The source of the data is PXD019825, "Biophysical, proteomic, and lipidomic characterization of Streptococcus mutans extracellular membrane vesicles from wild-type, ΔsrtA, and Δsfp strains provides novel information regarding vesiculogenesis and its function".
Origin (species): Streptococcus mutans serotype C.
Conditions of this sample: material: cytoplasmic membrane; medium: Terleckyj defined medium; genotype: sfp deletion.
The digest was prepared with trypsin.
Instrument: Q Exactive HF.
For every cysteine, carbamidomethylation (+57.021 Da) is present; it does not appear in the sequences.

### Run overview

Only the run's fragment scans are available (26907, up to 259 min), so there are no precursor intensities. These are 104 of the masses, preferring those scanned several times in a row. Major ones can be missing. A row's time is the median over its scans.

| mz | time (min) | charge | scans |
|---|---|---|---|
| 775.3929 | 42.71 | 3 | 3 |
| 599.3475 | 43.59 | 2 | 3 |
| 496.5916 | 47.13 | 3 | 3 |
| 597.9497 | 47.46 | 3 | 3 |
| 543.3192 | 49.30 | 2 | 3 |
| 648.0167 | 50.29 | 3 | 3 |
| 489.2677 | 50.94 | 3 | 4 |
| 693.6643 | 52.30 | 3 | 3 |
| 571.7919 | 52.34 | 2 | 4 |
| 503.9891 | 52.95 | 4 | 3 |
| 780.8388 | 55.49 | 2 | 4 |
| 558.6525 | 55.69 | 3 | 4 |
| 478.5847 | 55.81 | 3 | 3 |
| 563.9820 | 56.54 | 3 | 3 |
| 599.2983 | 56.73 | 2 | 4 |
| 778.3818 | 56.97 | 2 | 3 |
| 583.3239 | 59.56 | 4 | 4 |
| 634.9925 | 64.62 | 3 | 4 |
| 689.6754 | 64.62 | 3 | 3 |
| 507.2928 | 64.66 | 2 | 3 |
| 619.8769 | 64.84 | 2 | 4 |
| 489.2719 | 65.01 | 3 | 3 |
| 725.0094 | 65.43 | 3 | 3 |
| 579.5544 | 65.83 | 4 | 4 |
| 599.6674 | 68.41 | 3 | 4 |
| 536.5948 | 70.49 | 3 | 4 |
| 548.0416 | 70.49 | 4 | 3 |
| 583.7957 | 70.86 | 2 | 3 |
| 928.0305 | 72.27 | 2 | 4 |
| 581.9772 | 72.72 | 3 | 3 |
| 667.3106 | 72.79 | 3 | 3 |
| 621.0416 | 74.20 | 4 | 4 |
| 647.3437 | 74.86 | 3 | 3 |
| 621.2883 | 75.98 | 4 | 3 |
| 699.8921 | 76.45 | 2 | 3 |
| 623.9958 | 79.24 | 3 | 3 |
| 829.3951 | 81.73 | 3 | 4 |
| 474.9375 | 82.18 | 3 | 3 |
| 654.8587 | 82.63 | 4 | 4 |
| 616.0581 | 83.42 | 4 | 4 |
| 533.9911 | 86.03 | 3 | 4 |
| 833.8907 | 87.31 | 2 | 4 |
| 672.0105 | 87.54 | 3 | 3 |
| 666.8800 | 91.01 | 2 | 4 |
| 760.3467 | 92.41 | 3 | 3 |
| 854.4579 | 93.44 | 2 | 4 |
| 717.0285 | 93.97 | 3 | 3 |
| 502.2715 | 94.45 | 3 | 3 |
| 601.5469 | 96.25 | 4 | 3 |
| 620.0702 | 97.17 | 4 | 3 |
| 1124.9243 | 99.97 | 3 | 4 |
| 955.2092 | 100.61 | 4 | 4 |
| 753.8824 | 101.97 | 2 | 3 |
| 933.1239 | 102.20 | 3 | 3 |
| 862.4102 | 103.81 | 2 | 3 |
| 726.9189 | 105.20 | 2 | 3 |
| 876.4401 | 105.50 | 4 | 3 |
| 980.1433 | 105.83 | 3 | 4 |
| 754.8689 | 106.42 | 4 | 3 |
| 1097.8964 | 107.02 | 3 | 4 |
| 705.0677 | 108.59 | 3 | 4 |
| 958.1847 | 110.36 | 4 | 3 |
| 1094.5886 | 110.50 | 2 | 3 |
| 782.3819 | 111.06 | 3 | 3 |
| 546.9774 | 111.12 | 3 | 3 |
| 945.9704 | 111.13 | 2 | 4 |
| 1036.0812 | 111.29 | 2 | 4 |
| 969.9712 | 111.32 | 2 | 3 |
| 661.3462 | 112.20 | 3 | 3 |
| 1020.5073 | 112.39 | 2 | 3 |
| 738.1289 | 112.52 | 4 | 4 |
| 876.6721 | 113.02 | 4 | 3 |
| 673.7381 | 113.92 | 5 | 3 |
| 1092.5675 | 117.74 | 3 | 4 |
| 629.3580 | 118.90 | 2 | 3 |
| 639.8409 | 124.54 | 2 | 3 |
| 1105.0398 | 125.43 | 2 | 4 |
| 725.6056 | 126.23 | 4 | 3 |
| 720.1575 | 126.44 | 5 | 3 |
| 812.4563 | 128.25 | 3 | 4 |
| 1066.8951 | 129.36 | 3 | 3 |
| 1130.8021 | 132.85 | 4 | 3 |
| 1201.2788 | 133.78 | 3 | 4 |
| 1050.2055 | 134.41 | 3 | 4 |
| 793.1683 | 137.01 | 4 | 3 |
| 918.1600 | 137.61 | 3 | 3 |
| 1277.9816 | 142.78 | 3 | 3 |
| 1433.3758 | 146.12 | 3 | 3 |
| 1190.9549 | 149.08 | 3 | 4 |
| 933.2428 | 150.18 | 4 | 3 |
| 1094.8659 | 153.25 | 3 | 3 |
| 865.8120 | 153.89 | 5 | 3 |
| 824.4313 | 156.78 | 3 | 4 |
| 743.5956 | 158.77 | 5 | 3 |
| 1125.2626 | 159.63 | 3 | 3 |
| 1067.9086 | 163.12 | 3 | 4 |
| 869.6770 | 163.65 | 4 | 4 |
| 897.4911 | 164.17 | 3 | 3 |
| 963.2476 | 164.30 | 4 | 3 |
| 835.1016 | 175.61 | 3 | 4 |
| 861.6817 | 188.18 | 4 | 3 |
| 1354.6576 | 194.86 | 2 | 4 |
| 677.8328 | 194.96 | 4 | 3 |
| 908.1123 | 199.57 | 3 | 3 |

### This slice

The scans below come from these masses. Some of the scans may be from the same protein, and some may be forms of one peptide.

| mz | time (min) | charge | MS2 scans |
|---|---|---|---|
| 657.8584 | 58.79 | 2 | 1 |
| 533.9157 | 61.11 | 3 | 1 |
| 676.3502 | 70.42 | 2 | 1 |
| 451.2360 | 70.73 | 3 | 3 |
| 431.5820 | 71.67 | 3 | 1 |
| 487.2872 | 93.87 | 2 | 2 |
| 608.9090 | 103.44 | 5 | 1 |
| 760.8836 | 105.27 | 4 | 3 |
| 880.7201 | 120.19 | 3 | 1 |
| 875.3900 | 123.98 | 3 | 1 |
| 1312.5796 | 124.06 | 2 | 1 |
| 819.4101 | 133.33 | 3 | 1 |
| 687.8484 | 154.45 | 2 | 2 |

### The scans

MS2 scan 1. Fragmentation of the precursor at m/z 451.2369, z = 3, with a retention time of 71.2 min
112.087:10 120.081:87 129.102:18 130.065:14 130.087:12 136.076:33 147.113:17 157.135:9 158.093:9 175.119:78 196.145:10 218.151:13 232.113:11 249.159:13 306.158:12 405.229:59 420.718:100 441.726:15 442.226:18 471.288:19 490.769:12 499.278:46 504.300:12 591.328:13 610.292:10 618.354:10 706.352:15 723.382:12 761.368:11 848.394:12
Peptide matches:
* RVGWFDSVVMR (prob. 99%)
Source protein: Adenylosuccinate synthetase (purA, Q8DW14)
Fragment matches: R-NH3 immonium at 112.087, b(2)-NH3++ at 120.081, y(1)-NH3 at 158.093, y(1) at 175.119, y(2) at 306.158, y(3) at 405.229, b(4) at 499.278, y(4) at 504.300, y(5) at 591.328, y(6) at 706.352, b(6) at 761.368, b(7) at 848.394

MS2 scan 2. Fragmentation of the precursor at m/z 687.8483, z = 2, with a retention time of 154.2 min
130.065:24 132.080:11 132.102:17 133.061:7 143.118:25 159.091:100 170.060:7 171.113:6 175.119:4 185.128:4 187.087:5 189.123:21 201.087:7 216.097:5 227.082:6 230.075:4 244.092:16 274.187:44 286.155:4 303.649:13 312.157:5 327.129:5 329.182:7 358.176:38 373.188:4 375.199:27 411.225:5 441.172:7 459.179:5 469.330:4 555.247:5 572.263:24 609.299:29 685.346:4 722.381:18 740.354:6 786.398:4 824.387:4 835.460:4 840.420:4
Peptide matches:
* DQTNILESVWGL (prob. 99%)
Source protein: Adenylosuccinate synthetase (purA, Q8DW14)
Fragment matches: y(1) at 132.102, W immonium at 159.091, y(2) at 189.123, a(2) at 216.097, b(2) at 244.092, int VW at 286.155, b(3)-H2O at 327.129, int TNI at 329.182, y(3) at 375.199, b(4)-H2O at 441.172, b(4) at 459.179, b(5) at 572.263, b(6) at 685.346
Probable second peptide in the scan: AVDNVNNIIAEALIGYDVR/3 at m/z 687.03, with b(2) at 171.113, y(1) at 175.119, y(2) at 274.187, y(5) at 609.299, y(6) at 722.381, y(7) at 835.460, b(8) at 840.420

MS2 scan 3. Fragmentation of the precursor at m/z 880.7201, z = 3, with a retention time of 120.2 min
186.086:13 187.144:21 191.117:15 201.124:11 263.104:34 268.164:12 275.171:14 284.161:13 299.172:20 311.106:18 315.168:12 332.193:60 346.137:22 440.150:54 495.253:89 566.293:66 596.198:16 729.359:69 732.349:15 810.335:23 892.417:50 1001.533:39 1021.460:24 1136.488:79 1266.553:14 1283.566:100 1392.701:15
Peptide matches:
* M(+15.99)YESSPVAFDTIFDEYYAYGQK (prob. 99%)
Source protein: Adenylosuccinate synthetase (purA, Q8DW14)
Fragment matches: int GQ at 186.086, int FD at 263.104, int PVA at 268.164, y(2) at 275.171, int SPV at 284.161, b(2) at 311.106, y(3)-NH3 at 315.168, y(3) at 332.193, b(3) at 440.150, y(4) at 495.253, y(5) at 566.293, b(5)-H2O at 596.198, y(6) at 729.359, b(7) at 810.335, y(7) at 892.417, y(8) at 1021.460, y(9) at 1136.488, y(10) at 1283.566

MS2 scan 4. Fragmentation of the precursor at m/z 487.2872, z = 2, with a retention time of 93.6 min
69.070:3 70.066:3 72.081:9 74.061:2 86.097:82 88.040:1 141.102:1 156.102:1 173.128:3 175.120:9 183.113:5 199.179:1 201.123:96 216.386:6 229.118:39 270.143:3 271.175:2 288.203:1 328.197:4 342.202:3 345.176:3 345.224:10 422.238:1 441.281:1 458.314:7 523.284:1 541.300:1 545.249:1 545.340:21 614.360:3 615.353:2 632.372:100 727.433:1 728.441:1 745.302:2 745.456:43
Peptide matches:
* DLISSLGLR (prob. 99%)
Source protein: Small ribosomal subunit protein uS15 (rpsO, Q8DWB3)
Fragment matches: L/I immonium at 86.097, a(1) at 88.040, y(1) at 175.120, a(2) at 201.123, b(2) at 229.118, y(2)-NH3 at 271.175, y(2) at 288.203, y(3)-NH3 at 328.197, b(3) at 342.202, int SSLG at 345.176, y(3) at 345.224, y(4)-NH3 at 441.281, y(5) at 545.340, y(6)-H2O at 614.360, y(6) at 632.372, y(7) at 745.456

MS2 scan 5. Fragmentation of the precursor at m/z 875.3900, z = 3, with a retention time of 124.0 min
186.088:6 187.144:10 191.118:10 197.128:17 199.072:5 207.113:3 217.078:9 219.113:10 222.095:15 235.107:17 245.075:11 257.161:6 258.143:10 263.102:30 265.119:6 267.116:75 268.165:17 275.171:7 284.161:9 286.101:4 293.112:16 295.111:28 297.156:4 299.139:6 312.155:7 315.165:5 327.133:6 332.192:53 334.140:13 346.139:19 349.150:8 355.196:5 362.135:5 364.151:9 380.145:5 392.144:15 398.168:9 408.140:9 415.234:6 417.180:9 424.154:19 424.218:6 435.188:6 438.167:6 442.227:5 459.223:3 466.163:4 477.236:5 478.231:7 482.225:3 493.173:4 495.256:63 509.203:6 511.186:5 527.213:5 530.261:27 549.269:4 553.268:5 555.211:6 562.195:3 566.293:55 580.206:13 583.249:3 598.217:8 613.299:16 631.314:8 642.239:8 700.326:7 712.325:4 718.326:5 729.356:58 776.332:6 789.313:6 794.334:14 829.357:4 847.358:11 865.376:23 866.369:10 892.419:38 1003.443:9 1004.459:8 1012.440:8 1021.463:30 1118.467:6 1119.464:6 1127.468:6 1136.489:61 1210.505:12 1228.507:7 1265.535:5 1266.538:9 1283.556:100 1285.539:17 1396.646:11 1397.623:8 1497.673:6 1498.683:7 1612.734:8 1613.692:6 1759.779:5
Against scan 3, the neutral mass is about 15.99 Da lighter. Shared peaks include that scan's y(3), y(4), y(5), y(6), y(7), y(8), y(9) and y(10). Shifted by that mass: that scan's b(2) to 295.111, b(3) to 424.154, b(7) to 794.334.
Peptide matches:
* MYESSPVAFDTIFDEYYAYGQK (prob. 99%)
Source protein: Adenylosuccinate synthetase (purA, Q8DW14)
Fragment matches: int GQ at 186.088, int AF-CO at 191.118, int PV at 197.128, int YA-CO at 207.113, int AF at 219.113, int YA at 235.107, int DE at 245.075, y(2)-H2O at 257.161, y(2)-NH3 at 258.143, int FD at 263.102, int YE-CO at 265.119, a(2) at 267.116, int PVA at 268.165, y(2) at 275.171, int SPV at 284.161, int YE at 293.112, b(2) at 295.111, int YY-CO at 299.139, y(3)-NH3 at 315.165, int YY at 327.133, y(3) at 332.192, int AFD at 334.140, int FDT-H2O at 346.139, int YGQ at 349.150, int SPVA at 355.196, int YES-H2O at 362.135, int FDT at 364.151, int YES at 380.145, int FDE at 392.144, int YYA at 398.168, int DEY at 408.140, int PVAF at 415.234, b(3) at 424.154, int AFDT at 435.188, int FDTI at 477.236, y(4)-NH3 at 478.231, b(4)-H2O at 493.173, y(4) at 495.256, b(4) at 511.186, int EYYA at 527.213, int PVAFD at 530.261, y(5)-NH3 at 549.269, int FDEY at 555.211, y(5) at 566.293, b(5)-H2O at 580.206, b(5) at 598.217, y(6)-NH3 at 712.325, y(6) at 729.356, b(7)-H2O at 776.332, b(7) at 794.334, b(8)-H2O at 847.358, b(8) at 865.376, y(7) at 892.419, y(8)-H2O at 1003.443, b(9) at 1012.440, y(8) at 1021.463, y(9)-H2O at 1118.467, y(9)-NH3 at 1119.464, b(10) at 1127.468, y(9) at 1136.489, b(11)-H2O at 1210.505, b(11) at 1228.507, y(10)-H2O at 1265.535, y(10)-NH3 at 1266.538, y(10) at 1283.556, y(11) at 1396.646, y(14) at 1759.779

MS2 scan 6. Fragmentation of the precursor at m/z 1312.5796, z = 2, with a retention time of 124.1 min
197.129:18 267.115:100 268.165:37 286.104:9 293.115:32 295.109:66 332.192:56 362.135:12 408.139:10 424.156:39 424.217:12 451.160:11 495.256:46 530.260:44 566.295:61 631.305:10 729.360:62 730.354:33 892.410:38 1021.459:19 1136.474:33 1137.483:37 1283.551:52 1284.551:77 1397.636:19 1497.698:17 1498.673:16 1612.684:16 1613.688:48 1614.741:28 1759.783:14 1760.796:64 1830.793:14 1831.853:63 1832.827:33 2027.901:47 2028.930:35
The same neutral mass as scan 5, at another charge and at about the same time. Shared peaks include that scan's y(4), y(5), y(6), y(7), y(8), y(9), y(10) and y(14).
Peptide matches:
* MYESSPVAFDTIFDEYYAYGQK (prob. 99%)
Source protein: Adenylosuccinate synthetase (purA, Q8DW14)
Fragment matches: int PV at 197.129, a(2) at 267.115, int PVA at 268.165, int YE at 293.115, b(2) at 295.109, y(3) at 332.192, int DEY at 408.139, b(3) at 424.156, y(4) at 495.256, int PVAFD at 530.260, y(5) at 566.295, int PVAFDT at 631.305, y(6) at 729.360, y(7) at 892.410, y(8) at 1021.459, y(9) at 1136.474, y(9) isotope at 1137.483, y(10) at 1283.551, y(10) isotope at 1284.551, y(12) at 1497.698, y(13) at 1612.684, y(14) at 1759.783, y(15) at 1830.793

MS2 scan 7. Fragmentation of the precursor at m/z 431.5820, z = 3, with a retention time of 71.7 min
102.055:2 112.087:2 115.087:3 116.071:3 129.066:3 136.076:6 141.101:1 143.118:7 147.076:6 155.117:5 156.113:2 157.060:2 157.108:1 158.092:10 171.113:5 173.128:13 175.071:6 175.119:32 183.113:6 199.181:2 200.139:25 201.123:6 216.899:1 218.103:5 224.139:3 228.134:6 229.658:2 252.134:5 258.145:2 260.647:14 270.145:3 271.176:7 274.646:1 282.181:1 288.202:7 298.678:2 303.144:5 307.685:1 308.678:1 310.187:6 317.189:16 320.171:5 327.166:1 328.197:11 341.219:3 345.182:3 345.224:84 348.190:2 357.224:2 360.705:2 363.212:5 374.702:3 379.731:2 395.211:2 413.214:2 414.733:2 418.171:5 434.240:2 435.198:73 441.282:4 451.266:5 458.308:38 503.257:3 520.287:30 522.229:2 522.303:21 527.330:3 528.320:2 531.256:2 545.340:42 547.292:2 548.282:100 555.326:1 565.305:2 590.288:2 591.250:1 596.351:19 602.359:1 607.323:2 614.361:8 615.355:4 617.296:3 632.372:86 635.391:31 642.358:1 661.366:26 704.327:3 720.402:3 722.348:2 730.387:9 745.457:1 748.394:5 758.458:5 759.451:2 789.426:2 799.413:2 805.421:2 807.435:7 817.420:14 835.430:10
Against scan 4, this peptide measures about 319.16 Da heavier. Shared peaks include that scan's y(1), y(2), y(3), y(5), y(6) and y(7). Shifted by that mass: that scan's b(2) to 548.282 (b(4) here), b(3) to 661.366 (b(5) here).
Peptide matches:
* YRDLISSLGLR (prob. 99%)
Source protein: Small ribosomal subunit protein uS15 (rpsO, Q8DWB3)
Fragment matches: R-NH3 immonium at 112.087, Y immonium at 136.076, int LG-CO at 143.118, int SS-CO at 147.076, int SS-H2O at 157.060, y(1)-H2O at 157.108, y(1)-NH3 at 158.092, int LG at 171.113, int IS-CO at 173.128, int SS at 175.071, y(1) at 175.119, int IS-H2O at 183.113, int IS at 201.123, b(3)++ at 218.103, y(4)++ at 229.658, int SLG at 258.145, y(2)-NH3 at 271.176, b(4)++ at 274.646, y(2) at 288.202, b(2)-NH3 at 303.144, y(6)-H2O++ at 307.685, b(2) at 320.171, y(3)-NH3 at 328.197, y(3) at 345.224, b(6)++ at 374.702, b(3)-NH3 at 418.171, b(3) at 435.198, y(4)-NH3 at 441.282, y(4) at 458.308, a(4) at 520.287, y(5)-H2O at 527.330, b(4)-NH3 at 531.256, y(5) at 545.340, b(4) at 548.282, y(6)-H2O at 614.361, y(6) at 632.372, b(5) at 661.366, a(6) at 720.402, b(6)-H2O at 730.387, y(7) at 745.457, b(6) at 748.394, a(7) at 807.435, b(7)-H2O at 817.420, b(7) at 835.430

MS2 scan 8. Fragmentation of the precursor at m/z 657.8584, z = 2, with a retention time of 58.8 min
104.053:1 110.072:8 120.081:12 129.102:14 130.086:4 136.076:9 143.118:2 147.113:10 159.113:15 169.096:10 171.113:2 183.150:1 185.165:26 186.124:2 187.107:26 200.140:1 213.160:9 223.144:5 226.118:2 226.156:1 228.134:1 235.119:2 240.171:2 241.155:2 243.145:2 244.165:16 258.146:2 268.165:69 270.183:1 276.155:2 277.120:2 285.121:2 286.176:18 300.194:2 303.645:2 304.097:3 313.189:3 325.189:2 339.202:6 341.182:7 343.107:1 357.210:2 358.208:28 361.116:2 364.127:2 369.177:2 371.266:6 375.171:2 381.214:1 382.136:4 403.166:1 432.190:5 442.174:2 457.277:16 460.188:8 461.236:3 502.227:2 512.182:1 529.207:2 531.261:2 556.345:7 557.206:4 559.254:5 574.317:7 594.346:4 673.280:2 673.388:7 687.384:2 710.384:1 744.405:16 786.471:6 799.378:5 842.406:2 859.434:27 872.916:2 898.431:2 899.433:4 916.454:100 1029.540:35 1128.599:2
Peptide matches:
* VSVIGN(+0.98)GMVVNPK (prob. 99%)
Source protein: Adenylosuccinate synthetase (purA, Q8DW14)
Fragment matches: M immonium at 104.053, y(1)-H2O at 129.102, y(1)-NH3 at 130.086, int IG-CO at 143.118, y(1) at 147.113, a(2) at 159.113, b(2)-H2O at 169.096, int IG at 171.113, int VI-CO at 185.165, b(2) at 187.107, int VI at 213.160, y(2)-H2O at 226.156, y(2) at 244.165, b(3)-H2O at 268.165, int VIG at 270.183, b(3) at 286.176, int N(+0.98)GM at 304.097, int VVN at 313.189, y(3)-NH3 at 341.182, int SVIG at 357.210, y(3) at 358.208, int GN(+0.98)GM at 361.116, int N(+0.98)GMV at 403.166, y(4) at 457.277, y(5) at 556.345, y(6) at 687.384, y(7) at 744.405, y(8)-NH3 at 842.406, y(8) at 859.434, y(9)-NH3 at 899.433, y(9) at 916.454, y(10) at 1029.540, y(11) at 1128.599

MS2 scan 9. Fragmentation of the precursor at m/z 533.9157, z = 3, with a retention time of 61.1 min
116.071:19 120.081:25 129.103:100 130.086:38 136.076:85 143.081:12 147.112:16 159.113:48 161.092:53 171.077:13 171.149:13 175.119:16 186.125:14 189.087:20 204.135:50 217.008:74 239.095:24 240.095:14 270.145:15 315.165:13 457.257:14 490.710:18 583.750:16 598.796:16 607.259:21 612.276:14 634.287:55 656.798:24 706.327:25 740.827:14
Peptide matches:
* TSVVVVGTQWGDEGK + a calcium ion in place of two protons (+37.947 Da) (site open) (prob. 40%)
* something unlisted (prob. 60%)
Source protein: Adenylosuccinate synthetase (purA, Q8DW14), if the peptide is right
Fragment matches: y(1)-H2O at 129.103, y(1)-NH3 at 130.086, y(1) at 147.112, a(2) at 161.092, b(2)-H2O at 171.077, y(2)-H2O at 186.125, b(2) at 189.087, y(2) at 204.135, b(3)-H2O at 270.145, y(3)-H2O at 315.165, y(11)++ at 607.259, y(12)++ at 656.798, y(13)++ at 706.327

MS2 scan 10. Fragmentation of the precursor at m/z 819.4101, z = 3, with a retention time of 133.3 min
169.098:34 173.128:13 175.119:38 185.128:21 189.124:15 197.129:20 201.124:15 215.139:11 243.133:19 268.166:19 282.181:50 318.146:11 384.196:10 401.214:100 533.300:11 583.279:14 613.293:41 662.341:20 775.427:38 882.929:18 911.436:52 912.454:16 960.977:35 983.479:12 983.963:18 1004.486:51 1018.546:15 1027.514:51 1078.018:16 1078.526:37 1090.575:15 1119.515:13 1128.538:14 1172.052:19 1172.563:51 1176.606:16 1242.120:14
Peptide matches:
* ISTFSVGPDRDQTNILESVWGL with a sodium ion in place of a proton (+21.982 Da) (unlocalised) (prob. 40%)
* something unlisted (prob. 60%)
Source protein: Adenylosuccinate synthetase (purA, Q8DW14), if the peptide is right
Fragment matches: a(2) at 173.128, y(2) at 189.124, b(2) at 201.124, y(15)++ at 882.929, y(16)++ at 911.436, y(17)++ at 960.977, b(18)-NH3++ at 983.479, y(18)++ at 1004.486, y(19)++ at 1078.018, y(19)++ isotope at 1078.526, y(20)++ at 1128.538, y(21)++ at 1172.052, y(21)++ isotope at 1172.563

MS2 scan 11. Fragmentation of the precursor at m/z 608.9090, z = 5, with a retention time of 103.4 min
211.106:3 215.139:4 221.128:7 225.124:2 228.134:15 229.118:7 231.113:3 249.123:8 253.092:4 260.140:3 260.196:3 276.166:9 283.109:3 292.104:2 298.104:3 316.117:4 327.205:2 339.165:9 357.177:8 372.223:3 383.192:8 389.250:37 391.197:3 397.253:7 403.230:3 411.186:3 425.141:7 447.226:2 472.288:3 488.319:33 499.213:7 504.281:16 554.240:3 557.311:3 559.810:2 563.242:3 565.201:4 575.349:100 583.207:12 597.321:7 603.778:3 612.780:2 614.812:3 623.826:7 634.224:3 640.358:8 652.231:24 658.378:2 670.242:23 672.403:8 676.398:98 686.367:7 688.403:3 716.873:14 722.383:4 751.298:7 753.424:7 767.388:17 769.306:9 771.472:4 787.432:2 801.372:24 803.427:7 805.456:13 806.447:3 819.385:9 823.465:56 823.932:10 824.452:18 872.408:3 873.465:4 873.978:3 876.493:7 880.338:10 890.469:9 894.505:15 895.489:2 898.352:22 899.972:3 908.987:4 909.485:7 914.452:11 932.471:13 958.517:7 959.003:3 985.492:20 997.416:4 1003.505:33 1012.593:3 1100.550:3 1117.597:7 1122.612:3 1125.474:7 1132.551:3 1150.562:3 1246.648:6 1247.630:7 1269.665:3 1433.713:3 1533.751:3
Peptide matches:
* HDGDTGSVEVQVAVLTWEINHLNEHIK (prob. 99%)
Source protein: Small ribosomal subunit protein uS15 (rpsO, Q8DWB3)
Fragment matches: b(2) at 253.092, y(2) at 260.196, b(6)++ at 292.104, int EVQ-H2O at 339.165, int EVQ at 357.177, y(3) at 397.253, b(4) at 425.141, b(10)++ at 499.213, b(11)-H2O++ at 554.240, b(11)++ at 563.242, b(6)-H2O at 565.201, b(6) at 583.207, b(12)-H2O++ at 603.778, b(12)++ at 612.780, y(10)-H2O++ at 614.812, y(10)++ at 623.826, b(7)-H2O at 652.231, b(7) at 670.242, y(11)++ at 716.873, b(8)-H2O at 751.298, y(6) at 753.424, y(12)++ at 767.388, b(8) at 769.306, y(13)++ at 823.932, y(14)++ at 873.465, b(9)-H2O at 880.338, y(7) at 890.469, b(9) at 898.352, y(15)-H2O++ at 899.972, y(15)++ at 908.987, y(15)++ isotope at 909.485, y(16)++ at 958.517, b(10) at 997.416, y(9) at 1117.597, b(11) at 1125.474, y(10) at 1246.648, y(12) at 1533.751
Probable second peptide in the scan: EADIKFDLAFTSVLTR/3 at m/z 609.33, with y(2) at 276.166, y(3) at 389.250, y(4) at 488.319, y(5) at 575.349, y(6) at 676.398, b(7) at 819.385, y(7) at 823.465, y(8) at 894.505, b(8) at 932.471, b(9) at 1003.505, y(10) at 1122.612

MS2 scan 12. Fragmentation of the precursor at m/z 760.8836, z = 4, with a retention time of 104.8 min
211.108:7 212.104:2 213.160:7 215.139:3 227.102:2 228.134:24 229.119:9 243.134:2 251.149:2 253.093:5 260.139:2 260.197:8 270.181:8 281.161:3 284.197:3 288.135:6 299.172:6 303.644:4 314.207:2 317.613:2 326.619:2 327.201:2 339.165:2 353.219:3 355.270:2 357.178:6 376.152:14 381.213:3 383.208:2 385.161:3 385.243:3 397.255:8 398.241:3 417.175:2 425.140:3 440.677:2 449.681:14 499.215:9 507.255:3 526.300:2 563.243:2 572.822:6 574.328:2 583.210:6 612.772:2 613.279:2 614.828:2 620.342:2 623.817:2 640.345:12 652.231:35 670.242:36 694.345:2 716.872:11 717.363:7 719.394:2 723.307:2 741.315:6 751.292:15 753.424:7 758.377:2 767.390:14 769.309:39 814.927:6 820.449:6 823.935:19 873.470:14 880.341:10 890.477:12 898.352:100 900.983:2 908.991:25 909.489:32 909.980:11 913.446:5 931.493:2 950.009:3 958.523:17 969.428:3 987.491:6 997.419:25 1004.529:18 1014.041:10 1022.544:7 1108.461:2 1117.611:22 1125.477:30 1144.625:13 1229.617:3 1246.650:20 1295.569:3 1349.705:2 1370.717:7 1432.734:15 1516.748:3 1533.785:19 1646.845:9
The same neutral mass as scan 11, in a different charge state. The peaks in common include scan 11's y(9), y(10), y(11)++, y(12)++, y(13)++, y(14)++, y(15)++ and y(16)++.
Peptide matches:
* HDGDTGSVEVQVAVLTWEINHLNEHIK (prob. 99%)
Source protein: Small ribosomal subunit protein uS15 (rpsO, Q8DWB3)
Fragment matches: int VE-H2O at 211.108, int VL at 213.160, int LT at 215.139, int VQ at 228.134, int VE at 229.119, int EI at 243.134, int HL at 251.149, b(2) at 253.093, int TW-CO at 260.139, y(2) at 260.197, int VAV at 270.181, int AVL at 284.197, int TW at 288.135, int QVA at 299.172, int VLT at 314.207, b(7)-H2O++ at 326.619, int VQV at 327.201, int EVQ-H2O at 339.165, int EVQ at 357.178, b(8)-H2O++ at 376.152, b(8)++ at 385.161, int AVLT at 385.243, y(3) at 397.255, int VQVA at 398.241, int TWE at 417.175, b(4) at 425.140, b(9)-H2O++ at 440.677, b(9)++ at 449.681, b(10)++ at 499.215, y(4) at 526.300, b(11)++ at 563.243, b(6) at 583.210, b(12)++ at 612.772, b(12)++ isotope at 613.279, y(10)-H2O++ at 614.828, y(5) at 640.345, b(7)-H2O at 652.231, b(7) at 670.242, y(11)++ at 716.872, a(8) at 741.315, b(8)-H2O at 751.292, y(6) at 753.424, y(12)++ at 767.390, b(8) at 769.309, y(13)-H2O++ at 814.927, y(13)++ at 823.935, y(14)++ at 873.470, b(9)-H2O at 880.341, y(7) at 890.477, b(9) at 898.352, y(15)++ at 908.991, y(15)++ isotope at 909.489, y(16)-NH3++ at 950.009, y(16)++ at 958.523, a(10) at 969.428, y(8)-NH3 at 987.491, b(10) at 997.419, y(8) at 1004.529, y(17)-NH3++ at 1014.041, y(17)++ at 1022.544, b(11)-NH3 at 1108.461, y(9) at 1117.611, b(11) at 1125.477, y(10)-NH3 at 1229.617, y(10) at 1246.650, b(13) at 1295.569, y(11) at 1432.734, y(12)-NH3 at 1516.748, y(12) at 1533.785, y(13) at 1646.845

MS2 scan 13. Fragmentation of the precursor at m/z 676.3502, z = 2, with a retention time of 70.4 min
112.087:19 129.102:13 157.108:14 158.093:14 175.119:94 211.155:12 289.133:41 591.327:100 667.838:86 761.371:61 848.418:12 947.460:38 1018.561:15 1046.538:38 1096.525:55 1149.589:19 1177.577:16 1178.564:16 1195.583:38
The same neutral mass as scan 1, at another charge. Recurring here: that scan's b(6), y(1) and y(5).
Peptide matches:
* RVGWFDSVVMR (prob. 99%)
Source protein: Adenylosuccinate synthetase (purA, Q8DW14)
Fragment matches: R-NH3 immonium at 112.087, y(1)-H2O at 157.108, y(1)-NH3 at 158.093, y(1) at 175.119, y(2)-NH3 at 289.133, y(5) at 591.327, p-NH3++ at 667.838, b(6) at 761.371, b(9) at 1046.538, y(9) at 1096.525, a(10) at 1149.589, b(10) at 1177.577, y(10)-NH3 at 1178.564, y(10) at 1195.583

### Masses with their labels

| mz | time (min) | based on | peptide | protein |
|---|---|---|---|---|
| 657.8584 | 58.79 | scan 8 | VSVIGN(+0.98)GMVVNPK | purA |
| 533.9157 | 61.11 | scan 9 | TSVVVVGTQWGDEGK + a calcium ion in place of two protons (+37.947 Da) (site open) (only a guess) | purA, if the peptide is right |
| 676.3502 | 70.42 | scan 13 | RVGWFDSVVMR | purA |
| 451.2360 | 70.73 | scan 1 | RVGWFDSVVMR | purA |
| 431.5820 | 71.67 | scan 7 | YRDLISSLGLR | rpsO |
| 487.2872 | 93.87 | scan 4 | DLISSLGLR | rpsO |
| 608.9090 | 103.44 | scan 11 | HDGDTGSVEVQVAVLTWEINHLNEHIK | rpsO |
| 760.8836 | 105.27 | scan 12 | HDGDTGSVEVQVAVLTWEINHLNEHIK | rpsO |
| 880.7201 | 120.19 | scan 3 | M(+15.99)YESSPVAFDTIFDEYYAYGQK | purA |
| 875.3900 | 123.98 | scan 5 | MYESSPVAFDTIFDEYYAYGQK | purA |
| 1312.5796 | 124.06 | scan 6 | MYESSPVAFDTIFDEYYAYGQK | purA |
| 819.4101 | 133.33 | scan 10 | ISTFSVGPDRDQTNILESVWGL and a sodium ion in place of a proton (+21.982 Da), position not fixed by the fragments (only a guess) | purA, if the peptide is right |
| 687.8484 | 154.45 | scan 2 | DQTNILESVWGL | purA |

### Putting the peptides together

- Scans 1, 2, 3, 5, 6, 8 and 13: 4 peptides of Adenylosuccinate synthetase (purA, Q8DW14). These scans cover residues 65-77, 174-195, 305-315 and 418-429 of its 429 residues. Scans 9 and 10 may belong here too.
- Scans 4, 7, 11 and 12: 3 peptides of Small ribosomal subunit protein uS15 (rpsO, Q8DWB3). These scans cover residues 18-44 and 78-88 of its 89 residues.